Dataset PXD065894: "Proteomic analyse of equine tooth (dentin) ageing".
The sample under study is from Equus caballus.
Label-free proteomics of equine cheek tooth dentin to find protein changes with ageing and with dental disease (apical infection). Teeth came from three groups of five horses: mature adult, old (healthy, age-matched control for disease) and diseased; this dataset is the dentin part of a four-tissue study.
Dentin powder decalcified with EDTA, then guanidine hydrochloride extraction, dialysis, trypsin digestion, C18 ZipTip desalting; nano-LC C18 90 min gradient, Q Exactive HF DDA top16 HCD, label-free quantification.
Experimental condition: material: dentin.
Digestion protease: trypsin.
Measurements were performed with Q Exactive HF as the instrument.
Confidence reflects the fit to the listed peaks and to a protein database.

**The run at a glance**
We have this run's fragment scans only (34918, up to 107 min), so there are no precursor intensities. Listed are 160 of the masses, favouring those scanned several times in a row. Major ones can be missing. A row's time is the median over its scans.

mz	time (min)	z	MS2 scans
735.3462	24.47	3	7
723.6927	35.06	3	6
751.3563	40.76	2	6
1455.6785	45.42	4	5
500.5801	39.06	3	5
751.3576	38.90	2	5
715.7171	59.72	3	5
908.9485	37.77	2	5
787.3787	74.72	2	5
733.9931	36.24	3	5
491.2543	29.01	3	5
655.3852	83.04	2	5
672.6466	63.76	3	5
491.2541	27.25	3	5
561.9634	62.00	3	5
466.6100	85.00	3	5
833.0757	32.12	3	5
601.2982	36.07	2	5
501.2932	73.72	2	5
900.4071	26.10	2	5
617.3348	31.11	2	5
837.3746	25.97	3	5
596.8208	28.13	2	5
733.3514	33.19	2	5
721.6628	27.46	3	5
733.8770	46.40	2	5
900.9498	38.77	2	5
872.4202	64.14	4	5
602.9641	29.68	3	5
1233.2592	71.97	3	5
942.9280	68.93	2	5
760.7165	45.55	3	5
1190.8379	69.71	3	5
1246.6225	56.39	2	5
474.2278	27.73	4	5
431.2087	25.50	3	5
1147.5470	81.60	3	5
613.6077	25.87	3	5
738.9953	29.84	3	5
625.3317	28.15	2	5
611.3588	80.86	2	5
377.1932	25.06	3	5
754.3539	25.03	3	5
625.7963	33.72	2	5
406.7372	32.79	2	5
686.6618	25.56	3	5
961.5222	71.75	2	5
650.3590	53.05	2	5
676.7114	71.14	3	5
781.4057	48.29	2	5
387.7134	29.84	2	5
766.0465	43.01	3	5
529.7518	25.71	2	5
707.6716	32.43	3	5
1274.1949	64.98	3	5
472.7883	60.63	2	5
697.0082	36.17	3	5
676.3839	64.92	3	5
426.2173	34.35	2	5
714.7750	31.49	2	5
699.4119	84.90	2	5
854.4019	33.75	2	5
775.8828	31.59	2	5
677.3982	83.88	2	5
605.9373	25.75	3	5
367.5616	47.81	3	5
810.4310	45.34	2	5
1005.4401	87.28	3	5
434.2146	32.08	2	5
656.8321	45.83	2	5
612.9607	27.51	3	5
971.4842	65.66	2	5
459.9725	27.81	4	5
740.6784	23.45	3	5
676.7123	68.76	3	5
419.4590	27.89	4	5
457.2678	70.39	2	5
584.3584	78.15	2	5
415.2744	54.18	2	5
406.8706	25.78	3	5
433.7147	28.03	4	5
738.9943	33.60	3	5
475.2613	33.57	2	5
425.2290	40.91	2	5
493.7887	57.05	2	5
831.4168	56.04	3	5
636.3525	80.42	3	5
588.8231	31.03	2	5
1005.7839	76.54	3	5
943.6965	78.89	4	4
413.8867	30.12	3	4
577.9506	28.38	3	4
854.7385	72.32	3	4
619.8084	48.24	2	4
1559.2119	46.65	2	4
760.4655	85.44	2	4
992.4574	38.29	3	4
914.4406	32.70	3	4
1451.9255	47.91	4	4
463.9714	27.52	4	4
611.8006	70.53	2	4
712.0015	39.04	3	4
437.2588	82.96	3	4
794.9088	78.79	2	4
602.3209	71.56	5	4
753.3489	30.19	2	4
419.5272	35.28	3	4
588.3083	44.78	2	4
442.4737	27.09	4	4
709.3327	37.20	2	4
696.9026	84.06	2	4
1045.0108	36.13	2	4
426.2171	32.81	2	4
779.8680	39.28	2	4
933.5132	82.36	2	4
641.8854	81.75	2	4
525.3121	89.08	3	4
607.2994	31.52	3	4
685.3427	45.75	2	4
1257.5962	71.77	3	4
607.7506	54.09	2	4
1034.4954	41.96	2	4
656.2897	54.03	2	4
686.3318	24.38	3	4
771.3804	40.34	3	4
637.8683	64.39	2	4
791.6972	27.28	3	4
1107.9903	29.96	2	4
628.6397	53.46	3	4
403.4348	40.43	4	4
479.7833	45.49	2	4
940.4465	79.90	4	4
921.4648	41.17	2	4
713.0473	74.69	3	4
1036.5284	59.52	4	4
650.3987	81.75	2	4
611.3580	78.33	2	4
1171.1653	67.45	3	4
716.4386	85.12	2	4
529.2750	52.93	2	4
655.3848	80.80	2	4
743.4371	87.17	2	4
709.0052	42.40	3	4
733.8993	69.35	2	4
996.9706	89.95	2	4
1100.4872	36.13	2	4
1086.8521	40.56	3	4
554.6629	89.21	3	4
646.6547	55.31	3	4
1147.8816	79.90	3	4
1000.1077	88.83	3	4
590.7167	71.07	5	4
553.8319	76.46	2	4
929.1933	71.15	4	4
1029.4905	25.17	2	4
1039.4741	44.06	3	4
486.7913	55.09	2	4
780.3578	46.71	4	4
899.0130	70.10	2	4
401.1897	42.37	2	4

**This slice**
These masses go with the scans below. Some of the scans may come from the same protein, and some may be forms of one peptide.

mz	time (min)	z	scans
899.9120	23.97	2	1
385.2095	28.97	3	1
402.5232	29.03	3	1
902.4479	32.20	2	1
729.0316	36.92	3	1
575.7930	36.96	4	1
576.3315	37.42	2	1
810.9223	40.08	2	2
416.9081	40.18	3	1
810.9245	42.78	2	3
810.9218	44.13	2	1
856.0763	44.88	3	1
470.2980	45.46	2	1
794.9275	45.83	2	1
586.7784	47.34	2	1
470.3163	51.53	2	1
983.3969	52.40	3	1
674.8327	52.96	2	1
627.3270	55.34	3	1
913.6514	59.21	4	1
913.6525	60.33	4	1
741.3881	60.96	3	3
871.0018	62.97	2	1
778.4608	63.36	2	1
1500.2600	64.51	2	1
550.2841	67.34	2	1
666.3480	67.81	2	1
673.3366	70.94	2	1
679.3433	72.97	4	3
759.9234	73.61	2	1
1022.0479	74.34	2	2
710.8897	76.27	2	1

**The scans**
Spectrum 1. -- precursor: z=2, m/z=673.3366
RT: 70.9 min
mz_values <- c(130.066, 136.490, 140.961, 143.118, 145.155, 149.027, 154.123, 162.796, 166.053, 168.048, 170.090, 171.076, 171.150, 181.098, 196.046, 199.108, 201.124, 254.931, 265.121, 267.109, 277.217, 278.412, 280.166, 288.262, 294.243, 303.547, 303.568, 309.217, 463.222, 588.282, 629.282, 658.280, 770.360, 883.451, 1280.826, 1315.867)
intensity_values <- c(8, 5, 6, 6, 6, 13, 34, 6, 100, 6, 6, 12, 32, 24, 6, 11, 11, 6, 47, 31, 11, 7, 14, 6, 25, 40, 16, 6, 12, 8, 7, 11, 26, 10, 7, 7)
Sequences that fit:
  HEFGWILPTVM[+15.9949] (99%)
From: Carboxylic ester hydrolase (LOC100050685, A0A9L0SFT5)
Peak labels:
| m/z | ion |
|---|---|
| 166.053 | y(1) |
| 201.124 | y(2)-CH4SO |
| 265.121 | y(2) |
| 267.109 | b(2) |
| 463.222 | y(4) |
| 770.360 | b(6) |
| 883.451 | b(7) |

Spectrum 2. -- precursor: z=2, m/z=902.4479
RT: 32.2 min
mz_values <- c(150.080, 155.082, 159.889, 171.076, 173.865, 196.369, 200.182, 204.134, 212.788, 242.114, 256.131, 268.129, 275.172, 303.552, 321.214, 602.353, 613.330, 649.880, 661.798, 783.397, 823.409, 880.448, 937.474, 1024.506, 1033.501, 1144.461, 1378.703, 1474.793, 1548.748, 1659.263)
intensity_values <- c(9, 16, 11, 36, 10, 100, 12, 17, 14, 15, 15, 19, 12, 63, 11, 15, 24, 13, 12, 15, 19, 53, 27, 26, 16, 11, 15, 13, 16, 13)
Sequences that fit:
  TGPP[+15.9949]GPSGISGPP[+15.9949]GPP[+15.9949]GAAGK (70%)
  anything else (30%)
From: Collagen type I alpha 2 chain (COL1A2, F6RTI8), if the peptide is right
Peak labels:
| m/z | ion |
|---|---|
| 204.134 | y(2) |
| 242.114 | GPS internal |
| 256.131 | b(3) |
| 268.129 | GPP[+15.9949] internal |
| 275.172 | y(3) |
| 613.330 | y(7) |
| 783.397 | y(9) |
| 823.409 | y(19) 2+ |
| 880.448 | y(10) |
| 937.474 | y(11) |
| 1024.506 | y(12) |
| 1378.703 | y(16) |
| 1548.748 | y(18) |

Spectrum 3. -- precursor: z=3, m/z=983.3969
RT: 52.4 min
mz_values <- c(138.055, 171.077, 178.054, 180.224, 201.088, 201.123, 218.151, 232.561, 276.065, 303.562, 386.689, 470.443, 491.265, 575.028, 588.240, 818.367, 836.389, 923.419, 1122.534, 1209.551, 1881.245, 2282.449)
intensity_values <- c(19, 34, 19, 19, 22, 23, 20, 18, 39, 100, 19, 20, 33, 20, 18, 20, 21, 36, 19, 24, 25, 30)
Sequences that fit:
  C[+57.0215]DEWSVNSGGN[+0.9840]IEC[+57.0215]ESAQSTEDC[+57.0215]IAK at M+1 (30%)
  C[+57.0215]DEWSVN[+0.9840]SGGNIEC[+57.0215]ESAQSTEDC[+57.0215]IAK at M+1 (30%)
  anything else (40%)
From: Serotransferrin (TF, P27425), if the peptide is right
Peak labels for the leading candidate:
| m/z | ion |
|---|---|
| 201.123 | y(2)-NH3 |
| 218.151 | y(2) |
| 276.065 | b(2) |
| 491.265 | y(4) |
| 818.367 | y(7)-H2O |
| 836.389 | y(7) |
| 923.419 | y(8) |
| 1209.551 | y(11) |

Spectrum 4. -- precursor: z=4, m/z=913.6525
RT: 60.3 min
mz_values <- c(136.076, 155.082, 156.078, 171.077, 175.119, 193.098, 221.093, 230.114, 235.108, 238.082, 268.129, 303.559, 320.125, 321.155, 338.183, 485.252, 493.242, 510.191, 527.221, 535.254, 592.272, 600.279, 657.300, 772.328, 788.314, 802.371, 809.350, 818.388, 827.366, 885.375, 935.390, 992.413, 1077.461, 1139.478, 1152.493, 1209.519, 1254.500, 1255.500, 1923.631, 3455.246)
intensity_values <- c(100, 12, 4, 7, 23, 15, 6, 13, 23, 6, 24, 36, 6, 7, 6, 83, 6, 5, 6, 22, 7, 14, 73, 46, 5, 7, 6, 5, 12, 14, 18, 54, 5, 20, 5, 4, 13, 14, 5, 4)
Sequences that fit:
  GSQGSQGPAGPP[+15.9949]GPP[+15.9949]GPP[+15.9949]GPPGPSGGGYDFGYDGDFYR (10%)
  GSQGSQGPAGPP[+15.9949]GPP[+15.9949]GPPGPP[+15.9949]GPSGGGYDFGYDGDFYR (10%)
  GSQGSQGPAGPP[+15.9949]GPPGPP[+15.9949]GPP[+15.9949]GPSGGGYDFGYDGDFYR (10%)
  anything else (70%)
Too few site-determining ions to place the modification firmly.
From: Collagen type I alpha 2 chain (COL1A2, F6RTI8), if the peptide is right
Peak labels for the leading candidate:
| m/z | ion |
|---|---|
| 136.076 | Y immonium |
| 155.082 | GP internal |
| 171.077 | P[+15.9949]G internal |
| 175.119 | y(1) |
| 193.098 | GY-CO internal |
| 221.093 | GY internal |
| 268.129 | GPP[+15.9949] internal |
| 320.125 | DFG internal |
| 321.155 | y(2)-NH3 |
| 338.183 | y(2) |
| 485.252 | y(3) |
| 493.242 | PAGPP[+15.9949]G internal |
| 527.221 | b(6)-H2O |
| 535.254 | PP[+15.9949]GPP[+15.9949]G internal |
| 600.279 | y(4) |
| 657.300 | y(5) |
| 772.328 | y(6) |
| 809.350 | b(10)-H2O |
| 827.366 | b(10) |
| 935.390 | y(7) |
| 992.413 | y(8) |
| 1077.461 | b(13)-NH3 |
| 1139.478 | y(9) |
| 1254.500 | y(10) |
| 1255.500 | y(10) isotope |

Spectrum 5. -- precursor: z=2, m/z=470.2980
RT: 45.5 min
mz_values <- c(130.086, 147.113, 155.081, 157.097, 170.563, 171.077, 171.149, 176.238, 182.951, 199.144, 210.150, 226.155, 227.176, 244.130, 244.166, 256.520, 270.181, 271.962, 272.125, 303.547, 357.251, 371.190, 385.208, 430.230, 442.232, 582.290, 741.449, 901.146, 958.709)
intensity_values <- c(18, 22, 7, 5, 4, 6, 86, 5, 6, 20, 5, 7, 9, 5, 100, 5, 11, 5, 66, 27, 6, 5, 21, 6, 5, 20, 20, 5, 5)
Sequences that fit:
  VVDGVLLPK (99%)
From: Carboxylic ester hydrolase (LOC100050685, A0A9L0SFT5)
Peak labels:
| m/z | ion |
|---|---|
| 130.086 | y(1)-NH3 |
| 147.113 | y(1) |
| 157.097 | GV internal |
| 171.149 | a(2) |
| 199.144 | b(2) |
| 226.155 | y(2)-H2O |
| 227.176 | LL internal |
| 244.166 | y(2) |
| 270.181 | GVL internal |
| 272.125 | VDG internal |
| 357.251 | y(3) |
| 371.190 | b(4) |
| 385.208 | DGVL internal |
| 741.449 | y(7) |

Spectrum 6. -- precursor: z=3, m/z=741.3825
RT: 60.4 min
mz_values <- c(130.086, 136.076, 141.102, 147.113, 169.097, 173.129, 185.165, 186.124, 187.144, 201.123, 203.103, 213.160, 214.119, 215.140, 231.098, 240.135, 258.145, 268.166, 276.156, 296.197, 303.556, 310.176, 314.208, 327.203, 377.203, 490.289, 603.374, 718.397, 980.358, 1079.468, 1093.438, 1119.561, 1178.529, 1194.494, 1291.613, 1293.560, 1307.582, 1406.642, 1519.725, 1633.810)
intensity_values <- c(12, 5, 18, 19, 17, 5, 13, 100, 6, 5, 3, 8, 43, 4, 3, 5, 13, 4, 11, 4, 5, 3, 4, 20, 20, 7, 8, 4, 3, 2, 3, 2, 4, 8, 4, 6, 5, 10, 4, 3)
Sequences that fit:
  NVLVTLYERDEGNN[+0.9840]LLTEK at M+1 (40%)
  NVLVTLYERDEGN[+0.9840]N[+0.9840]LLTEK (40%)
  anything else (20%)
Either deamidation, or the instrument picked a heavier isotope.
From: SPARC (SPARC, F7APH4), if the peptide is right
Peak labels for the leading candidate:
| m/z | ion |
|---|---|
| 130.086 | y(1)-NH3 |
| 136.076 | Y immonium |
| 147.113 | y(1) |
| 173.129 | VT-CO internal |
| 185.165 | VL-CO internal |
| 186.124 | a(2) |
| 187.144 | TL-CO internal |
| 201.123 | VT internal |
| 203.103 | TE-CO internal |
| 213.160 | VL internal |
| 214.119 | b(2) |
| 215.140 | TL internal |
| 231.098 | TE internal |
| 258.145 | y(2)-H2O |
| 276.156 | y(2) |
| 296.197 | LVT-H2O internal |
| 310.176 | b(3)-NH3 |
| 314.208 | LVT internal |
| 327.203 | b(3) |
| 377.203 | y(3) |
| 490.289 | y(4) |
| 603.374 | y(5) |
| 718.397 | y(6) |

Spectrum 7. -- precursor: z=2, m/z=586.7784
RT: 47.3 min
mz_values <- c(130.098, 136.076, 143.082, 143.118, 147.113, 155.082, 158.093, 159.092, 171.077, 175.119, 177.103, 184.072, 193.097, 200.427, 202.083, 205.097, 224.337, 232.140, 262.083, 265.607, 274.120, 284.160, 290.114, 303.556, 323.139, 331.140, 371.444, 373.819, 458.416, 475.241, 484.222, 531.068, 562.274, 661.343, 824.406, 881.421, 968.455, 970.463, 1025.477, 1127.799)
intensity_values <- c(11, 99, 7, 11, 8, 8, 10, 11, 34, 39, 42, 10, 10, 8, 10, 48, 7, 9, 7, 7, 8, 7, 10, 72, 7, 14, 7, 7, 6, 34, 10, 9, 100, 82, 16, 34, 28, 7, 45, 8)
Sequences that fit:
  FGSGYVSGWGR (99%)
From: Coagulation factor IX (F9, F6RFT9)
Peak labels:
| m/z | ion |
|---|---|
| 136.076 | Y immonium |
| 158.093 | y(1)-NH3 |
| 159.092 | W immonium |
| 175.119 | y(1) |
| 177.103 | a(2) |
| 184.072 | GSG-H2O internal |
| 202.083 | GSG internal |
| 205.097 | b(2) |
| 232.140 | y(2) |
| 274.120 | b(3)-H2O |
| 331.140 | b(4)-H2O |
| 475.241 | y(4) |
| 562.274 | y(5) |
| 661.343 | y(6) |
| 824.406 | y(7) |
| 881.421 | y(8) |
| 968.455 | y(9) |
| 1025.477 | y(10) |

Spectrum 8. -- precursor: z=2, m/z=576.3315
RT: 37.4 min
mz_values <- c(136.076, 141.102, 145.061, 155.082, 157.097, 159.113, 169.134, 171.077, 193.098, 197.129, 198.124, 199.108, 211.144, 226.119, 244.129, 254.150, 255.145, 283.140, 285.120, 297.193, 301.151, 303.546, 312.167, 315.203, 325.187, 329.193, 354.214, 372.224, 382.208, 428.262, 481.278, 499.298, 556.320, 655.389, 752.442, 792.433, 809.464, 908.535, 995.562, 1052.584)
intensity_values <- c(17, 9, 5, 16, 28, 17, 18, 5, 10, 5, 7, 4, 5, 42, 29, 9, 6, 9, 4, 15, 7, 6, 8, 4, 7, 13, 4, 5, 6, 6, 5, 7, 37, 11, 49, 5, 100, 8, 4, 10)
Sequences that fit:
  VGSVGPVGAVGPR (99%)
From: Collagen type I alpha 2 chain (COL1A2, F6RTI8)
Peak labels:
| m/z | ion |
|---|---|
| 145.061 | GS internal |
| 155.082 | GP internal |
| 157.097 | b(2) |
| 169.134 | PV-CO internal |
| 197.129 | PV internal |
| 226.119 | b(3)-H2O |
| 244.129 | b(3) |
| 254.150 | VGP internal |
| 255.145 | y(2)-NH3 |
| 301.151 | GSVG internal |
| 312.167 | y(3)-NH3 |
| 325.187 | b(4)-H2O |
| 329.193 | y(3) |
| 382.208 | b(5)-H2O |
| 428.262 | y(4) |
| 481.278 | PVGAVG internal |
| 499.298 | y(5) |
| 556.320 | y(6) |
| 655.389 | y(7) |
| 752.442 | y(8) |
| 792.433 | y(9)-NH3 |
| 809.464 | y(9) |
| 908.535 | y(10) |
| 995.562 | y(11) |
| 1052.584 | y(12) |

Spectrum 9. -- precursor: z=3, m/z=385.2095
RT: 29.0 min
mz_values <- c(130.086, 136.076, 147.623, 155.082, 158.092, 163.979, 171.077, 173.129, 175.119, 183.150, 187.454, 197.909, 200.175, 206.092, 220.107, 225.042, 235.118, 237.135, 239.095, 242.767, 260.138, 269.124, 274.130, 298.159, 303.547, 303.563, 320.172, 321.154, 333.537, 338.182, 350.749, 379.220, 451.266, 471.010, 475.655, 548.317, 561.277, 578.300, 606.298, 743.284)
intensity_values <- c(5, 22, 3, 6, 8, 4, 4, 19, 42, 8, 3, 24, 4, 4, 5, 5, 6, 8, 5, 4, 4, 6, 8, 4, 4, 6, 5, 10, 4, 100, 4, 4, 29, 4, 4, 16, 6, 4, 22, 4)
Sequences that fit:
  TVHPGNPIYR (90%)
From: Enamelin (ENAM, F6TG14)
Peak labels:
| m/z | ion |
|---|---|
| 136.076 | Y immonium |
| 155.082 | PG internal |
| 158.092 | y(1)-NH3 |
| 173.129 | a(2) |
| 175.119 | y(1) |
| 235.118 | HP internal |
| 237.135 | VH internal |
| 269.124 | PGN internal |
| 320.172 | b(3)-H2O |
| 321.154 | y(2)-NH3 |
| 338.182 | b(3) |
| 451.266 | y(3) |
| 548.317 | y(4) |
| 606.298 | b(6) |

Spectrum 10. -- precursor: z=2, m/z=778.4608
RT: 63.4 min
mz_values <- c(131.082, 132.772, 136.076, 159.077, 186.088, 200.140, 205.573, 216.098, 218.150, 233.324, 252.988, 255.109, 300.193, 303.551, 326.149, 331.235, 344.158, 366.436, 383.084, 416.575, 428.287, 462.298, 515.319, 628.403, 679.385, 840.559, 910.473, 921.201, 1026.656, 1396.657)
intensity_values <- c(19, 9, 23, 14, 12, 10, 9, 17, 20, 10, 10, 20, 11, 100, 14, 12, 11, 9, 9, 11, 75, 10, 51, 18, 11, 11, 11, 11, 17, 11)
Sequences that fit:
  SAGGASVSVLVLSPLAK (99%)
From: Carboxylic ester hydrolase (LOC100050685, A0A9L0SFT5)
Peak labels:
| m/z | ion |
|---|---|
| 131.082 | a(2) |
| 159.077 | b(2) |
| 186.088 | AGG internal |
| 200.140 | y(2)-H2O |
| 216.098 | b(3) |
| 218.150 | y(2) |
| 255.109 | b(4)-H2O |
| 300.193 | SVL internal |
| 326.149 | b(5)-H2O |
| 331.235 | y(3) |
| 344.158 | b(5) |
| 428.287 | y(4) |
| 515.319 | y(5) |
| 628.403 | y(6) |
| 840.559 | y(8) |
| 1026.656 | y(10) |

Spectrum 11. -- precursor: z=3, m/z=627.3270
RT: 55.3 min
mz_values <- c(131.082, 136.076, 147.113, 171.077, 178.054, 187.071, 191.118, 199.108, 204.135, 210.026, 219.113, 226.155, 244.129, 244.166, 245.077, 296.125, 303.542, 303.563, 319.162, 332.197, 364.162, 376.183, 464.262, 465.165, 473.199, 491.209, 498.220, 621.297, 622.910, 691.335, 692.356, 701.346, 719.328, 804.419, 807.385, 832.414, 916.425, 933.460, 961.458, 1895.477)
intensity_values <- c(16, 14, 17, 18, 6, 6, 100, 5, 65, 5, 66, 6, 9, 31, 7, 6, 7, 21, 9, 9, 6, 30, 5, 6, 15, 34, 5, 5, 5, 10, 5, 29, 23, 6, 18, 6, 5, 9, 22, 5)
Sequences that fit:
  AFLASPEHVNLPIN[+0.9840]GN[+0.9840]GK (90%)
From: Glutathione S-transferase (LOC100053249, F6VSN2)
Peak labels:
| m/z | ion |
|---|---|
| 147.113 | y(1) |
| 191.118 | a(2) |
| 204.135 | y(2) |
| 219.113 | b(2) |
| 319.162 | y(3) |
| 332.197 | b(3) |
| 364.162 | PEH internal |
| 376.183 | y(4) |
| 464.262 | HVNL internal |
| 491.209 | y(5) |
| 498.220 | PIN[+0.9840]GN[+0.9840] internal |
| 701.346 | y(7) |

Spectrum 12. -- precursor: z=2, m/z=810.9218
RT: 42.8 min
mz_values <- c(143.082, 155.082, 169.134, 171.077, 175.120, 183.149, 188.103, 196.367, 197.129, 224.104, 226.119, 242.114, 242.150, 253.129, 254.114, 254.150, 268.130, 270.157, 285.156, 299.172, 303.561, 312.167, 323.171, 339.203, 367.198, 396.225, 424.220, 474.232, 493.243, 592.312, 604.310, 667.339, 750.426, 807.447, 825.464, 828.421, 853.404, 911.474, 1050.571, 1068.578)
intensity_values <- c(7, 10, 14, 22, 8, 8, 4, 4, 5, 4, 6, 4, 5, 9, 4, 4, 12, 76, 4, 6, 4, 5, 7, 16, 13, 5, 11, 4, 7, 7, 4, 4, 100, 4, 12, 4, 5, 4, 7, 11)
Sequences that fit:
  GEP[+15.9949]GPVGSVGP[+15.9949]VGAVGPR (25%)
  GEP[+15.9949]GPVGSVGPVGAVGP[+15.9949]R (5%)
  anything else (70%)
Too few site-determining ions to place the modification firmly.
From: Collagen type I alpha 2 chain (COL1A2, F6RTI8), if the peptide is right
Peak labels for the leading candidate:
| m/z | ion |
|---|---|
| 175.120 | y(1) |
| 312.167 | y(3)-NH3 |
| 825.464 | y(9) |
| 853.404 | b(10) |
| 1050.571 | y(12)-H2O |
| 1068.578 | y(12) |

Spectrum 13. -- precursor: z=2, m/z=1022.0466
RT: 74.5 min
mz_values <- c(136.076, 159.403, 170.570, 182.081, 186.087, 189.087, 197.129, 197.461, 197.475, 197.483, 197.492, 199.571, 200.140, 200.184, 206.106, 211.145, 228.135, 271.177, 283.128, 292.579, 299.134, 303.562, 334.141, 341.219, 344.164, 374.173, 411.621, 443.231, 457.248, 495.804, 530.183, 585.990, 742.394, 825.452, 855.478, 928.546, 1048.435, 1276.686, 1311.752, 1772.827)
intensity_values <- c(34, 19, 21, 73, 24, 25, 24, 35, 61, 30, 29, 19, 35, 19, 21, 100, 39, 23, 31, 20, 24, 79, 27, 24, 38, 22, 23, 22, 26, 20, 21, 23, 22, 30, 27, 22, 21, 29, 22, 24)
Sequences that fit:
  LPVM[+15.9949]VWIHGGGLVLGGASTY (85%)
  anything else (15%)
From: Carboxylic ester hydrolase (LOC100050685, A0A9L0SFT5)
Peak labels:
| m/z | ion |
|---|---|
| 136.076 | Y immonium |
| 182.081 | y(1) |
| 186.087 | GGA internal |
| 211.145 | b(2) |
| 228.135 | GGL internal |
| 283.128 | y(2) |
| 344.164 | PVM[+15.9949] internal |
| 443.231 | PVM[+15.9949]V internal |
| 457.248 | b(4) |
| 742.394 | b(6) |
| 855.478 | b(7) |
| 928.546 | b(8)-CH4SO |
| 1276.686 | b(12) |
| 1311.752 | b(13)-CH4SO |

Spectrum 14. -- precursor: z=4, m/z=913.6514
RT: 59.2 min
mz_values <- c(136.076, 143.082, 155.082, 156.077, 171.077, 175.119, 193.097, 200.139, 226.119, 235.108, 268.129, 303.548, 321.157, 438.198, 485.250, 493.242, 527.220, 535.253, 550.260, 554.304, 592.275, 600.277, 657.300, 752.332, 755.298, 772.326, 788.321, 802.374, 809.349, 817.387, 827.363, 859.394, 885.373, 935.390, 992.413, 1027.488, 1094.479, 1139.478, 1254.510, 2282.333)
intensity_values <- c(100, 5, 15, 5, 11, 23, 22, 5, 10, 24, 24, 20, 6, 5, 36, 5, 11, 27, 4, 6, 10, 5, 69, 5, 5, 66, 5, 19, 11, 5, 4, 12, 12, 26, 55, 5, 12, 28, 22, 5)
Sequences that fit:
  GSQGSQGPAGPP[+15.9949]GPP[+15.9949]GPP[+15.9949]GPPGPSGGGYDFGYDGDFYR (10%)
  GSQGSQGPAGPP[+15.9949]GPP[+15.9949]GPPGPP[+15.9949]GPSGGGYDFGYDGDFYR (10%)
  GSQGSQGPAGPP[+15.9949]GPPGPP[+15.9949]GPP[+15.9949]GPSGGGYDFGYDGDFYR (10%)
  anything else (70%)
Too few site-determining ions to place the modification firmly.
From: Collagen type I alpha 2 chain (COL1A2, F6RTI8), if the peptide is right
Peak labels for the leading candidate:
| m/z | ion |
|---|---|
| 136.076 | Y immonium |
| 143.082 | P[+15.9949]G-CO internal |
| 155.082 | GP internal |
| 171.077 | P[+15.9949]G internal |
| 175.119 | y(1) |
| 226.119 | GPA internal |
| 268.129 | GPP[+15.9949] internal |
| 321.157 | y(2)-NH3 |
| 438.198 | P[+15.9949]GPP[+15.9949]G internal |
| 485.250 | y(3) |
| 493.242 | PAGPP[+15.9949]G internal |
| 527.220 | b(6)-H2O |
| 535.253 | PP[+15.9949]GPP[+15.9949]G internal |
| 600.277 | y(4) |
| 657.300 | y(5) |
| 752.332 | b(9)-H2O |
| 755.298 | y(6)-NH3 |
| 772.326 | y(6) |
| 809.349 | b(10)-H2O |
| 827.363 | b(10) |
| 935.390 | y(7) |
| 992.413 | y(8) |
| 1094.479 | b(13) |
| 1139.478 | y(9) |
| 1254.510 | y(10) |

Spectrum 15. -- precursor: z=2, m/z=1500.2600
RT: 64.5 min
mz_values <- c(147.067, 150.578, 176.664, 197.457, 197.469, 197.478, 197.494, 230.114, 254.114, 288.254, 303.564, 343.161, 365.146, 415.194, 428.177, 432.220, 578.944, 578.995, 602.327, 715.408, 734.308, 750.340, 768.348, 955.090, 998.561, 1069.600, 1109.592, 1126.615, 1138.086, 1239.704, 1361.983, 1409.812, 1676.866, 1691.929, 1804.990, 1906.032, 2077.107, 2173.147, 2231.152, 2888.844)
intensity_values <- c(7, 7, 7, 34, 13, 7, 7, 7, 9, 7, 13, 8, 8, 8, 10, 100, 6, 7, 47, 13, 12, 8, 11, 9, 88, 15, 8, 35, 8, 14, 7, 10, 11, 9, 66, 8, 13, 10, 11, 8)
Sequences that fit:
  GPSGEP[+15.9949]GTAGPP[+15.9949]GTP[+15.9949]GPQGLLGAP[+15.9949]GILGLP[+15.9949]GSR (35%)
  anything else (65%)
From: Collagen type I alpha 2 chain (COL1A2, F6RTI8), if the peptide is right
Peak labels:
| m/z | ion |
|---|---|
| 230.114 | GTA internal |
| 343.161 | P[+15.9949]GTA internal |
| 415.194 | y(4)-NH3 |
| 428.177 | b(5) |
| 432.220 | y(4) |
| 602.327 | y(6) |
| 715.408 | y(7) |
| 998.561 | y(10) |
| 1069.600 | y(11) |
| 1109.592 | y(12)-NH3 |
| 1126.615 | y(12) |
| 1239.704 | y(13) |
| 1409.812 | y(15) |
| 1691.929 | y(18) |
| 1804.990 | y(19) |
| 1906.032 | y(20) |
| 2173.147 | y(23) |

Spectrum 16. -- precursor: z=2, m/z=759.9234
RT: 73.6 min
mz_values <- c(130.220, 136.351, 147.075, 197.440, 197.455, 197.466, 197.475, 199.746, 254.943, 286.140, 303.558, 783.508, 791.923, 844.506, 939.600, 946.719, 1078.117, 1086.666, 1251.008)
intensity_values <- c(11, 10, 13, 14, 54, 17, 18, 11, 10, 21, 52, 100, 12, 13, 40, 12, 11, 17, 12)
Sequences that fit:
  GDLM[+15.9949]FGVPIITLAR (90%)
From: Carboxylic ester hydrolase (LOC100050685, A0A9L0SFT5)
Peak labels:
| m/z | ion |
|---|---|
| 286.140 | b(3) |
| 783.508 | y(7) |
| 939.600 | y(9) |
| 1086.666 | y(10) |

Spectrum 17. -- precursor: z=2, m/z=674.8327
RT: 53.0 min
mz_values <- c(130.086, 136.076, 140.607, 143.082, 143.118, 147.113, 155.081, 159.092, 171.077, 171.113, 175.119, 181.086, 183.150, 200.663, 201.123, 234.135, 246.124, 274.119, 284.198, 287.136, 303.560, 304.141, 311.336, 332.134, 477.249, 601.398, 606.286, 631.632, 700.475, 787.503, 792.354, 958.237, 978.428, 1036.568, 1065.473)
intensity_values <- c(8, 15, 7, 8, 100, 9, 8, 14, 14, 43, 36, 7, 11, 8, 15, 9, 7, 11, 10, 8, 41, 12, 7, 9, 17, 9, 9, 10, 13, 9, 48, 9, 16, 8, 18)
Sequences that fit:
  GIISWGEEC[+57.0215]AVK (99%)
From: Coagulation factor IX (F9, F6RFT9)
Peak labels:
| m/z | ion |
|---|---|
| 130.086 | y(1)-NH3 |
| 143.118 | a(2) |
| 147.113 | y(1) |
| 159.092 | W immonium |
| 171.113 | b(2) |
| 201.123 | IS internal |
| 246.124 | SW-CO internal |
| 274.119 | SW internal |
| 284.198 | b(3) |
| 477.249 | y(4) |
| 606.286 | y(5) |
| 792.354 | y(7) |
| 978.428 | y(8) |
| 1065.473 | y(9) |

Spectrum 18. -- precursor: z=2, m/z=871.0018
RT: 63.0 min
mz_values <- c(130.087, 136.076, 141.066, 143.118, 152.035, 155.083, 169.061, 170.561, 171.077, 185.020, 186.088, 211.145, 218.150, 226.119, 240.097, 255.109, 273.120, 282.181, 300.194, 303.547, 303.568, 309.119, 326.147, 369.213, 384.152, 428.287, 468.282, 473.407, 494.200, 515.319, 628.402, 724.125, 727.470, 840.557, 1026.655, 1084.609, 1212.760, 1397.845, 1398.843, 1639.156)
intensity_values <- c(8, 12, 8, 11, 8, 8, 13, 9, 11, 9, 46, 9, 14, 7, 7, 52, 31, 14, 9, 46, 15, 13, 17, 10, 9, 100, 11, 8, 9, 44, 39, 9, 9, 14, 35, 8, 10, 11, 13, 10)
Against scan 10, the neutral mass is about 185.08 Da heavier. Recurring here: scan 10's y(2), y(4), y(5), y(6), y(8) and y(10).
Sequences that fit:
  GQSAGGASVSVLVLSPLAK (99%)
From: Carboxylic ester hydrolase (LOC100050685, A0A9L0SFT5)
Peak labels:
| m/z | ion |
|---|---|
| 130.087 | y(1)-NH3 |
| 169.061 | b(2)-NH3 |
| 186.088 | b(2) |
| 211.145 | PL internal |
| 218.150 | y(2) |
| 255.109 | b(3)-H2O |
| 273.120 | b(3) |
| 282.181 | PLA internal |
| 300.194 | SVL internal |
| 326.147 | b(4)-H2O |
| 369.213 | SPLA internal |
| 384.152 | b(5)-NH3 |
| 428.287 | y(4) |
| 515.319 | y(5) |
| 628.402 | y(6) |
| 727.470 | y(7) |
| 840.557 | y(8) |
| 1026.655 | y(10) |
| 1212.760 | y(12) |
| 1397.845 | y(15) |
| 1398.843 | y(15) isotope |

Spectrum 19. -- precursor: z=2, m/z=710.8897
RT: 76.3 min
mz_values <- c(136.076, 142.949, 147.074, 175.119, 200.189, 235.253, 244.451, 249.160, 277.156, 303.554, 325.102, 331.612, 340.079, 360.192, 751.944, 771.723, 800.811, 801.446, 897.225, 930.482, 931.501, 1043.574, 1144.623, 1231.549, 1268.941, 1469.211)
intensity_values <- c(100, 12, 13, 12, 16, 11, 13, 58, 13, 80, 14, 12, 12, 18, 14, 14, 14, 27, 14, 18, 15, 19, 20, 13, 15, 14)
Sequences that fit:
  YLTLEDVAELVR (90%)
From: Tripeptidyl-peptidase 1 (TPP1, F6TJX5)
Peak labels:
| m/z | ion |
|---|---|
| 136.076 | Y immonium |
| 175.119 | y(1) |
| 249.160 | a(2) |
| 277.156 | b(2) |
| 360.192 | b(3)-H2O |
| 801.446 | y(7) |
| 930.482 | y(8) |
| 1043.574 | y(9) |
| 1144.623 | y(10) |

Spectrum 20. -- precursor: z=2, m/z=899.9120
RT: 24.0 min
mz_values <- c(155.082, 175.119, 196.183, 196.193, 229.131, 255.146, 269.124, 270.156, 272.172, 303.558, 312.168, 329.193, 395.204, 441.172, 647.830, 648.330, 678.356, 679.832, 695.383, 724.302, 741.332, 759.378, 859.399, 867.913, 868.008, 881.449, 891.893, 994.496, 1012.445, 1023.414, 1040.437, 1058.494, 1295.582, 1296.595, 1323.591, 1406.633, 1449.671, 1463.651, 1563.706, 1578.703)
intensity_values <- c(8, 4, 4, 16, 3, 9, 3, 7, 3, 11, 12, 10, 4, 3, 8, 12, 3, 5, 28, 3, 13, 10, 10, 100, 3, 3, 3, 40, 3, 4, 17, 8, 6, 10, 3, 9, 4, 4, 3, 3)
Sequences that fit:
  GPNGDSGRP[+15.9949]GEP[+15.9949]GLM[+15.9949]GPR (70%)
  anything else (30%)
From: Collagen type I alpha 2 chain (COL1A2, F6RTI8), if the peptide is right
Peak labels:
| m/z | ion |
|---|---|
| 155.082 | b(2) |
| 175.119 | y(1) |
| 255.146 | y(2)-NH3 |
| 269.124 | b(3) |
| 272.172 | y(2) |
| 312.168 | y(3)-NH3 |
| 329.193 | y(3) |
| 441.172 | b(5) |
| 647.830 | y(13)-CH4SO 2+ |
| 648.330 | y(13)-CH4SO 2+ isotope |
| 679.832 | y(13) 2+ |
| 695.383 | y(7)-CH4SO |
| 724.302 | b(8)-NH3 |
| 741.332 | b(8) |
| 759.378 | y(7) |
| 867.913 | prec-CH4SO 2+ |
| 881.449 | y(9)-CH4SO |
| 994.496 | y(10)-CH4SO |
| 1012.445 | a(11) |
| 1023.414 | b(11)-NH3 |
| 1040.437 | b(11) |
| 1058.494 | y(10) |
| 1323.591 | b(14) |
| 1406.633 | b(15)-CH4SO |
| 1463.651 | b(16)-CH4SO |

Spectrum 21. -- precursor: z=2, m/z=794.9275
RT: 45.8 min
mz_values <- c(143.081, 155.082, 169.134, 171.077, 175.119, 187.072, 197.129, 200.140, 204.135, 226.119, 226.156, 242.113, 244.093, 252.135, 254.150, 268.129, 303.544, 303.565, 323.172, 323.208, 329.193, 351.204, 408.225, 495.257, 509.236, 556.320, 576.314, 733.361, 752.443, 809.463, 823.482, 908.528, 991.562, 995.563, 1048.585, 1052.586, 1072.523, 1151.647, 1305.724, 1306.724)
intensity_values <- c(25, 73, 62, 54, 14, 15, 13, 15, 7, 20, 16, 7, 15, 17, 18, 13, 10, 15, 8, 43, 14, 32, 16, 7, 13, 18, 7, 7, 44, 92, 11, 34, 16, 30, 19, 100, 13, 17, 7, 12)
Compared with scan 8, the neutral mass is about 437.19 Da heavier. The peaks in common include scan 8's y(3), y(6), y(8), y(9), y(10), y(11) and y(12).
Sequences that fit:
  GEPGPVGSVGPVGAVGPR (99%)
From: Collagen type I alpha 2 chain (COL1A2, F6RTI8)
Peak labels:
| m/z | ion |
|---|---|
| 155.082 | PG internal |
| 169.134 | PV-CO internal |
| 175.119 | y(1) |
| 187.072 | b(2) |
| 197.129 | PV internal |
| 252.135 | PGP internal |
| 254.150 | GPV internal |
| 329.193 | y(3) |
| 351.204 | PGPV internal |
| 408.225 | PGPVG internal |
| 495.257 | PGPVGS internal |
| 556.320 | y(6) |
| 752.443 | y(8) |
| 809.463 | y(9) |
| 908.528 | y(10) |
| 995.563 | y(11) |
| 1052.586 | y(12) |
| 1151.647 | y(13) |
| 1305.724 | y(15) |
| 1306.724 | y(15) isotope |

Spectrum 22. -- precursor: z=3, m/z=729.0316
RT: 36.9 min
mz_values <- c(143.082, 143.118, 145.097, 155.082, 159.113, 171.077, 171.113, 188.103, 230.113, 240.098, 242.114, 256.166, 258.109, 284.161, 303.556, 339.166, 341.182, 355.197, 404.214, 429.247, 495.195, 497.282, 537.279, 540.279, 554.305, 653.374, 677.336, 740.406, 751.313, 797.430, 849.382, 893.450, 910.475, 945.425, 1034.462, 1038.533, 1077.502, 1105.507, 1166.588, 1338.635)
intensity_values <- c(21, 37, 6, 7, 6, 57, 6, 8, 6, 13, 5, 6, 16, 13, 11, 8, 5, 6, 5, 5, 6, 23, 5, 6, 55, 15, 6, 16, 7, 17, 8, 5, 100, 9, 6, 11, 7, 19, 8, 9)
Sequences that fit:
  GLP[+15.9949]GLAGQHGDQGAP[+15.9949]GSVGPAGPR (90%)
From: Collagen type I alpha 2 chain (COL1A2, F6RTI8)
Peak labels:
| m/z | ion |
|---|---|
| 143.082 | P[+15.9949]G-CO internal |
| 143.118 | a(2) |
| 155.082 | GP internal |
| 171.077 | P[+15.9949]G internal |
| 171.113 | b(2) |
| 240.098 | P[+15.9949]GS-H2O internal |
| 242.114 | GAP[+15.9949] internal |
| 256.166 | a(3) |
| 258.109 | P[+15.9949]GS internal |
| 284.161 | b(3) |
| 341.182 | b(4) |
| 355.197 | P[+15.9949]GLA internal |
| 497.282 | y(5) |
| 537.279 | y(6)-NH3 |
| 540.279 | P[+15.9949]GLAGQ internal |
| 554.305 | y(6) |
| 653.374 | y(7) |
| 740.406 | y(8) |
| 797.430 | y(9) |
| 893.450 | y(10)-NH3 |
| 910.475 | y(10) |
| 1038.533 | y(12) |
| 1166.588 | y(13) |
| 1338.635 | y(15) |

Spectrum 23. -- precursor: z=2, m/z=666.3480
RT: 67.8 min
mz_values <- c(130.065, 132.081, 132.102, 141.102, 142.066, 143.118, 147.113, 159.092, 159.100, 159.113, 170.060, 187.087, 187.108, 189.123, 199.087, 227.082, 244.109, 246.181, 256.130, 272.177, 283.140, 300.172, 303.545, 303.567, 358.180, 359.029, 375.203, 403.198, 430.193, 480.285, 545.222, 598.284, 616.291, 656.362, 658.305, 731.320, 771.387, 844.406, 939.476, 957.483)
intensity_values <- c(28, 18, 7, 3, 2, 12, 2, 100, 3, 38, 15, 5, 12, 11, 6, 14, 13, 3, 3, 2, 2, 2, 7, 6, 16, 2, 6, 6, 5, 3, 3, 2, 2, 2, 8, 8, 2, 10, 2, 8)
Sequences that fit:
  SVDGKEDLIWGL (99%)
From: Serotransferrin (TF, P27425)
Peak labels:
| m/z | ion |
|---|---|
| 132.102 | y(1) |
| 159.092 | W immonium |
| 159.113 | a(2) |
| 187.108 | b(2) |
| 189.123 | y(2) |
| 244.109 | WG internal |
| 272.177 | IW-CO internal |
| 300.172 | IW internal |
| 375.203 | y(3) |
| 430.193 | DGKE internal |
| 598.284 | b(6)-H2O |
| 616.291 | b(6) |
| 731.320 | b(7) |
| 844.406 | b(8) |
| 939.476 | b(9)-H2O |
| 957.483 | b(9) |

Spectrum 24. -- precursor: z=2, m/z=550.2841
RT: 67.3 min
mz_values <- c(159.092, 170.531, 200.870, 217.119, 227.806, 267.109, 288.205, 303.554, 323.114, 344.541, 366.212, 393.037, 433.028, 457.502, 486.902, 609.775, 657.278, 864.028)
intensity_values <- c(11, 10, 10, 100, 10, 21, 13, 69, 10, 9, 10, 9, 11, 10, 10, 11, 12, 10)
Sequences that fit:
  HEFGWILPT (70%)
  anything else (30%)
From: Carboxylic ester hydrolase (LOC100050685, A0A9L0SFT5), if the peptide is right
Peak labels:
| m/z | ion |
|---|---|
| 159.092 | W immonium |
| 217.119 | y(2) |
| 267.109 | b(2) |
| 657.278 | b(5) |

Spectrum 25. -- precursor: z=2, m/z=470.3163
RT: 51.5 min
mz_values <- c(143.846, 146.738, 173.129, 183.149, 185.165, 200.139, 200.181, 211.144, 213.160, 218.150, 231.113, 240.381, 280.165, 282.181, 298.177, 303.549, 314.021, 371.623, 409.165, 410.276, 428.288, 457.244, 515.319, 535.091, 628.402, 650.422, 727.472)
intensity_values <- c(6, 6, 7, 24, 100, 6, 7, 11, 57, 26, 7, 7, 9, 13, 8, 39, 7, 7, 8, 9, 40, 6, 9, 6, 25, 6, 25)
Compared with scan 10, the neutral mass is about 616.29 Da lighter. Shared peaks include scan 10's y(2), y(4), y(5) and y(6).
Sequences that fit:
  VLVLSPLAK (99%)
From: Carboxylic ester hydrolase (LOC100050685, A0A9L0SFT5)
Peak labels:
| m/z | ion |
|---|---|
| 183.149 | PL-CO internal |
| 185.165 | a(2) |
| 200.139 | y(2)-H2O |
| 211.144 | PL internal |
| 213.160 | b(2) |
| 218.150 | y(2) |
| 280.165 | LSP-H2O internal |
| 282.181 | PLA internal |
| 298.177 | LSP internal |
| 410.276 | y(4)-H2O |
| 428.288 | y(4) |
| 515.319 | y(5) |
| 628.402 | y(6) |
| 727.472 | y(7) |

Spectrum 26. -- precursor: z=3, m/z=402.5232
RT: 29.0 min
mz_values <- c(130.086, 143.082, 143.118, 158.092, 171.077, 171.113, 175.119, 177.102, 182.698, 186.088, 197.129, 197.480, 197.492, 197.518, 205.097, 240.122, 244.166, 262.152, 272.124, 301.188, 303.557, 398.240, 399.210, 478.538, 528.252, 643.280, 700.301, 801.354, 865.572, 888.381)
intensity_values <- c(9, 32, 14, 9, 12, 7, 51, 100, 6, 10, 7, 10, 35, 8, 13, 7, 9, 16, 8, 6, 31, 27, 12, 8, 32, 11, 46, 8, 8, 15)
Sequences that fit:
  GFLSTGDEHSR (99%)
From: Carboxylic ester hydrolase (LOC100050685, A0A9L0SFT5)
Peak labels:
| m/z | ion |
|---|---|
| 158.092 | y(1)-NH3 |
| 175.119 | y(1) |
| 177.102 | a(2) |
| 205.097 | b(2) |
| 262.152 | y(2) |
| 399.210 | y(3) |
| 528.252 | y(4) |
| 643.280 | y(5) |
| 700.301 | y(6) |
| 801.354 | y(7) |
| 888.381 | y(8) |

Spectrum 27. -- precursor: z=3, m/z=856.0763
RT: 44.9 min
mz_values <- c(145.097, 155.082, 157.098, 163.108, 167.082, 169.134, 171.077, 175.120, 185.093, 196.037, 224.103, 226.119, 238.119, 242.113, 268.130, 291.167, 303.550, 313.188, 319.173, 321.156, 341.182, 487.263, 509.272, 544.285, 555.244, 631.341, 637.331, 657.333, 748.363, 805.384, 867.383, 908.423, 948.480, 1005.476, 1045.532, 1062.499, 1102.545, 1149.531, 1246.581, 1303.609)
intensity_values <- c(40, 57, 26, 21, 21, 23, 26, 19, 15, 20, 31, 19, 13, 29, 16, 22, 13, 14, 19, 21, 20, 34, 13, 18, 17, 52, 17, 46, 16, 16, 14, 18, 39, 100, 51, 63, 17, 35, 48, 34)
Sequences that fit:
  GEN[+0.9840]GPVGPTGPVGAAGPSGPNGPPGPAGSR (50%)
  anything else (50%)
From: Collagen type I alpha 2 chain (COL1A2, F6RTI8), if the peptide is right
Peak labels:
| m/z | ion |
|---|---|
| 175.120 | y(1) |
| 319.173 | y(3) |
| 487.263 | y(5) |
| 544.285 | y(6) |
| 555.244 | b(6) |
| 867.383 | b(10) |

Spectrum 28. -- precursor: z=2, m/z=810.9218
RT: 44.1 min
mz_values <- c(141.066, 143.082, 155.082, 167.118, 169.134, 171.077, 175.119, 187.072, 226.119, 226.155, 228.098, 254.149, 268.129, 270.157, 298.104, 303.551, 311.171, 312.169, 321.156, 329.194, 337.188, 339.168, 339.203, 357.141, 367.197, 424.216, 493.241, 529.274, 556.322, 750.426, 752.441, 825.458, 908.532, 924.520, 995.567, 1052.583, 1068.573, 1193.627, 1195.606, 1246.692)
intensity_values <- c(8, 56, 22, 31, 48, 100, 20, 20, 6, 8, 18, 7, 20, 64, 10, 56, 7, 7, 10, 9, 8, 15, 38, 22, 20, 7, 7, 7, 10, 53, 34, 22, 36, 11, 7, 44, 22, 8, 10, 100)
Compared with scan 21, the neutral mass is about 31.99 Da heavier. Shared peaks include scan 21's b(2), y(1), y(3), y(6), y(8), y(10), y(11) and y(12).
Sequences that fit:
  GEP[+15.9949]GP[+15.9949]VGSVGPVGAVGPR (75%)
  anything else (25%)
From: Collagen type I alpha 2 chain (COL1A2, F6RTI8), if the peptide is right
Peak labels:
| m/z | ion |
|---|---|
| 175.119 | y(1) |
| 187.072 | b(2) |
| 254.149 | VGP internal |
| 311.171 | GPVG internal |
| 312.169 | y(3)-NH3 |
| 329.194 | y(3) |
| 357.141 | b(4) |
| 556.322 | y(6) |
| 752.441 | y(8) |
| 908.532 | y(10) |
| 995.567 | y(11) |
| 1052.583 | y(12) |
| 1246.692 | y(14)-H2O |

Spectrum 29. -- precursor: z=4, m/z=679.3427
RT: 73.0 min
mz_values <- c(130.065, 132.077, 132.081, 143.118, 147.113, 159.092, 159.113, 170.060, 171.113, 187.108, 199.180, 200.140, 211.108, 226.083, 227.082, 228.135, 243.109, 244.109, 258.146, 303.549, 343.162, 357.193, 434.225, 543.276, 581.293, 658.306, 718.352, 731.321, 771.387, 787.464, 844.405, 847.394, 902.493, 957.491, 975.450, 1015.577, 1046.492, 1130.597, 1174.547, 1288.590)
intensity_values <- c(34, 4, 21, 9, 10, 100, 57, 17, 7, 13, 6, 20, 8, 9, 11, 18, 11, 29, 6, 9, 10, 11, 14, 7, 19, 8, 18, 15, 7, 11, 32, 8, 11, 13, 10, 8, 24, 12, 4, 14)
Against scan 23, this peptide measures about 1382.66 Da heavier. Recurring here: scan 23's b(2), b(7), b(8) and b(9).
Sequences that fit:
  SVDGKEDLIWGLLNQAQEHFGTEK (99%)
From: Serotransferrin (TF, P27425)
Peak labels:
| m/z | ion |
|---|---|
| 143.118 | GL-CO internal |
| 147.113 | y(1) |
| 159.092 | W immonium |
| 159.113 | a(2) |
| 171.113 | GL internal |
| 187.108 | b(2) |
| 200.140 | LN-CO internal |
| 228.135 | LN internal |
| 243.109 | NQ internal |
| 244.109 | WG internal |
| 258.146 | y(2)-H2O |
| 357.193 | IWG internal |
| 434.225 | y(4) |
| 581.293 | y(5) |
| 718.352 | y(6) |
| 731.321 | b(7) |
| 844.405 | b(8) |
| 847.394 | y(7) |
| 957.491 | b(9) |
| 975.450 | y(8) |
| 1046.492 | y(9) |
| 1174.547 | y(10) |
| 1288.590 | y(11) |

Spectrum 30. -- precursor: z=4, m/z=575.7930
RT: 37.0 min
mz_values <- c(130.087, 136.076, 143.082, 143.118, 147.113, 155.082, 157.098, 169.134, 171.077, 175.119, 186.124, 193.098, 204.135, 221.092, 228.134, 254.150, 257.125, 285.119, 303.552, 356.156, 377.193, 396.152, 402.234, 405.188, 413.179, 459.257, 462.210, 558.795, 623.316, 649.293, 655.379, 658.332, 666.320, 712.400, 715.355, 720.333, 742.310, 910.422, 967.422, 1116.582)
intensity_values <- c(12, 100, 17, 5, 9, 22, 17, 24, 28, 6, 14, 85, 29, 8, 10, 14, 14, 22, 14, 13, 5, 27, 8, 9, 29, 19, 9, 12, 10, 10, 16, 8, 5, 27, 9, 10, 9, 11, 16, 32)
Sequences that fit:
  GYP[+15.9949]GNAGPVGAVGAP[+15.9949]GPHGPVGPTGK (35%)
  anything else (65%)
From: Collagen type I alpha 2 chain (COL1A2, F6RTI8), if the peptide is right
Peak labels:
| m/z | ion |
|---|---|
| 130.087 | y(1)-NH3 |
| 136.076 | Y immonium |
| 143.082 | P[+15.9949]G-CO internal |
| 147.113 | y(1) |
| 155.082 | GP internal |
| 157.098 | VG internal |
| 171.077 | P[+15.9949]G internal |
| 186.124 | y(2)-H2O |
| 193.098 | a(2) |
| 204.135 | y(2) |
| 221.092 | b(2) |
| 228.134 | VGA internal |
| 254.150 | GPV internal |
| 285.119 | P[+15.9949]GN internal |
| 356.156 | P[+15.9949]GNA internal |
| 402.234 | y(4) |
| 405.188 | P[+15.9949]GPH internal |
| 413.179 | P[+15.9949]GNAG internal |
| 459.257 | y(5) |
| 462.210 | P[+15.9949]GPHG internal |
| 558.795 | y(12) 2+ |
| 655.379 | y(7) |
| 712.400 | y(8) |
| 1116.582 | y(12) |

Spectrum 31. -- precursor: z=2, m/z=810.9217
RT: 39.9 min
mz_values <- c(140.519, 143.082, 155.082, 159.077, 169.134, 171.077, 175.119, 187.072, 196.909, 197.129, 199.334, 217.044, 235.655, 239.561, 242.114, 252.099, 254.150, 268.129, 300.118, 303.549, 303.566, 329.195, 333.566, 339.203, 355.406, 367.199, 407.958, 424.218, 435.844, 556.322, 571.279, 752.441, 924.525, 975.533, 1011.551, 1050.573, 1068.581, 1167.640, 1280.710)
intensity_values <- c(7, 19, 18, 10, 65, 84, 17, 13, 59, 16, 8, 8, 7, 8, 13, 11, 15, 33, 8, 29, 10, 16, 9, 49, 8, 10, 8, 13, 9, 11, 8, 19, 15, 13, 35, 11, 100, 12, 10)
Compared with scan 21, this peptide measures about 31.99 Da heavier. Shared peaks include scan 21's b(2), y(1), y(3) and y(6).
Sequences that fit:
  GEP[+15.9949]GPVGSVGP[+15.9949]VGAVGPR (70%)
  anything else (30%)
From: Collagen type I alpha 2 chain (COL1A2, F6RTI8), if the peptide is right
Peak labels:
| m/z | ion |
|---|---|
| 159.077 | a(2) |
| 175.119 | y(1) |
| 187.072 | b(2) |
| 254.150 | GPV internal |
| 268.129 | P[+15.9949]GP internal |
| 300.118 | b(3) |
| 329.195 | y(3) |
| 367.199 | P[+15.9949]GPV internal |
| 424.218 | P[+15.9949]GPVG internal |
| 556.322 | y(6) |
| 924.525 | y(10) |
| 1011.551 | y(11) |
| 1050.573 | y(12)-H2O |
| 1068.581 | y(12) |
| 1167.640 | y(13) |

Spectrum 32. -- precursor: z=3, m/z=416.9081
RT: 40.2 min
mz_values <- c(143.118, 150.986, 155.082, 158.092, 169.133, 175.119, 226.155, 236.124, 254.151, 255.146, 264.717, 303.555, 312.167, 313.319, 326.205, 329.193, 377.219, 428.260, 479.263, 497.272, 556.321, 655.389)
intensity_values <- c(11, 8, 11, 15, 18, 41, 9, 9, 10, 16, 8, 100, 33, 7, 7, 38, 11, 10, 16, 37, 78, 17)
Compared with scan 8, this peptide measures about 97.05 Da heavier. The peaks in common include scan 8's y(3), y(4), y(6) and y(7). Shifted by that mass: that scan's b(2) to 254.151 (b(3) here).
Sequences that fit:
  PVGSVGPVGAVGPR (99%)
From: Collagen type I alpha 2 chain (COL1A2, F6RTI8)
Peak labels:
| m/z | ion |
|---|---|
| 155.082 | GP internal |
| 158.092 | y(1)-NH3 |
| 169.133 | a(2) |
| 175.119 | y(1) |
| 226.155 | a(3) |
| 254.151 | b(3) |
| 255.146 | y(2)-NH3 |
| 312.167 | y(3)-NH3 |
| 329.193 | y(3) |
| 428.260 | y(4) |
| 479.263 | b(6)-H2O |
| 497.272 | b(6) |
| 556.321 | y(6) |
| 655.389 | y(7) |

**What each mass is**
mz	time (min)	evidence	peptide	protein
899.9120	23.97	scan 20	GPNGDSGRP[+15.9949]GEP[+15.9949]GLM[+15.9949]GPR (uncertain)	COL1A2, if the peptide is right
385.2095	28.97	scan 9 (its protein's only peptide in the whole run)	TVHPGNPIYR	ENAM (rests on one peptide)
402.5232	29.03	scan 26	GFLSTGDEHSR	Carboxylic ester hydrolase (A0A9L0SFT5)
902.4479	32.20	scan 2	TGPP[+15.9949]GPSGISGPP[+15.9949]GPP[+15.9949]GAAGK (uncertain)	COL1A2, if the peptide is right
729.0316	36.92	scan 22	GLP[+15.9949]GLAGQHGDQGAP[+15.9949]GSVGPAGPR	COL1A2
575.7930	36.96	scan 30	GYP[+15.9949]GNAGPVGAVGAP[+15.9949]GPHGPVGPTGK (only a guess)	COL1A2, if the peptide is right
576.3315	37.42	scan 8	VGSVGPVGAVGPR	COL1A2
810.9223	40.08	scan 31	GEP[+15.9949]GPVGSVGP[+15.9949]VGAVGPR (uncertain)	COL1A2, if the peptide is right
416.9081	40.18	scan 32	PVGSVGPVGAVGPR	COL1A2
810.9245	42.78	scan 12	GEP[+15.9949]GPVGSVGP[+15.9949]VGAVGPR (only a guess)	COL1A2, if the peptide is right
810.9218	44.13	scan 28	GEP[+15.9949]GP[+15.9949]VGSVGPVGAVGPR (uncertain)	COL1A2, if the peptide is right
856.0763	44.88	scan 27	GEN[+0.9840]GPVGPTGPVGAAGPSGPNGPPGPAGSR (uncertain)	COL1A2, if the peptide is right
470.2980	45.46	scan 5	VVDGVLLPK	Carboxylic ester hydrolase (A0A9L0SFT5)
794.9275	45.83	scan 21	GEPGPVGSVGPVGAVGPR	COL1A2
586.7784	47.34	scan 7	FGSGYVSGWGR	Coagulation factor IX (F6RFT9)
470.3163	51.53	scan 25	VLVLSPLAK	Carboxylic ester hydrolase (A0A9L0SFT5)
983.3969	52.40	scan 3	C[+57.0215]DEWSVNSGGN[+0.9840]IEC[+57.0215]ESAQSTEDC[+57.0215]IAK at M+1 (only a guess)	TF, if the peptide is right
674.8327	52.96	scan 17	GIISWGEEC[+57.0215]AVK	Coagulation factor IX (F6RFT9)
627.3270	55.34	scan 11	AFLASPEHVNLPIN[+0.9840]GN[+0.9840]GK	Glutathione S-transferase (F6VSN2)
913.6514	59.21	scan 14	GSQGSQGPAGPP[+15.9949]GPP[+15.9949]GPP[+15.9949]GPPGPSGGGYDFGYDGDFYR (only a guess)	COL1A2, if the peptide is right
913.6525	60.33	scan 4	GSQGSQGPAGPP[+15.9949]GPP[+15.9949]GPP[+15.9949]GPPGPSGGGYDFGYDGDFYR (only a guess)	COL1A2, if the peptide is right
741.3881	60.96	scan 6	NVLVTLYERDEGNN[+0.9840]LLTEK at M+1 (only a guess)	SPARC, if the peptide is right
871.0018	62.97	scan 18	GQSAGGASVSVLVLSPLAK	Carboxylic ester hydrolase (A0A9L0SFT5)
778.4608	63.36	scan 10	SAGGASVSVLVLSPLAK	Carboxylic ester hydrolase (A0A9L0SFT5)
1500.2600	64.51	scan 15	GPSGEP[+15.9949]GTAGPP[+15.9949]GTP[+15.9949]GPQGLLGAP[+15.9949]GILGLP[+15.9949]GSR (only a guess)	COL1A2, if the peptide is right
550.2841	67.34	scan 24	HEFGWILPT (uncertain)	Carboxylic ester hydrolase (A0A9L0SFT5), if the peptide is right
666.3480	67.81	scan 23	SVDGKEDLIWGL	TF
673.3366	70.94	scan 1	HEFGWILPTVM[+15.9949]	Carboxylic ester hydrolase (A0A9L0SFT5)
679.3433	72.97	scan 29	SVDGKEDLIWGLLNQAQEHFGTEK	TF
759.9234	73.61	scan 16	GDLM[+15.9949]FGVPIITLAR	Carboxylic ester hydrolase (A0A9L0SFT5)
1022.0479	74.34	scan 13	LPVM[+15.9949]VWIHGGGLVLGGASTY	Carboxylic ester hydrolase (A0A9L0SFT5)
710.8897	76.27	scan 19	YLTLEDVAELVR	TPP1

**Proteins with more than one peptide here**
- Scans 1, 5, 10, 13, 16, 18, 25 and 26: 8 peptides of Carboxylic ester hydrolase (LOC100050685, A0A9L0SFT5). These scans cover residues 134-153, 177-187, 220-238, 309-317, 340-350 and 408-421 of its 550 residues. Scan 24 may belong here too.
- Scans 7 and 17: 2 peptides of Coagulation factor IX (F9, F6RFT9). These scans cover residues 344-354 and 423-434 of its 457 residues.
- Scans 8, 21, 22 and 32: 4 peptides of Collagen type I alpha 2 chain (COL1A2, F6RTI8). These scans cover residues 977-994 and 1028-1051 of its 1364 residues. Scans 2, 4, 12, 14, 15, 20, 27, 28, 30 and 31 may belong here too.
- Scans 23 and 29: 2 peptides of Serotransferrin (TF, P27425). These scans cover residues 276-299 of its 706 residues. Scan 3 may belong here too.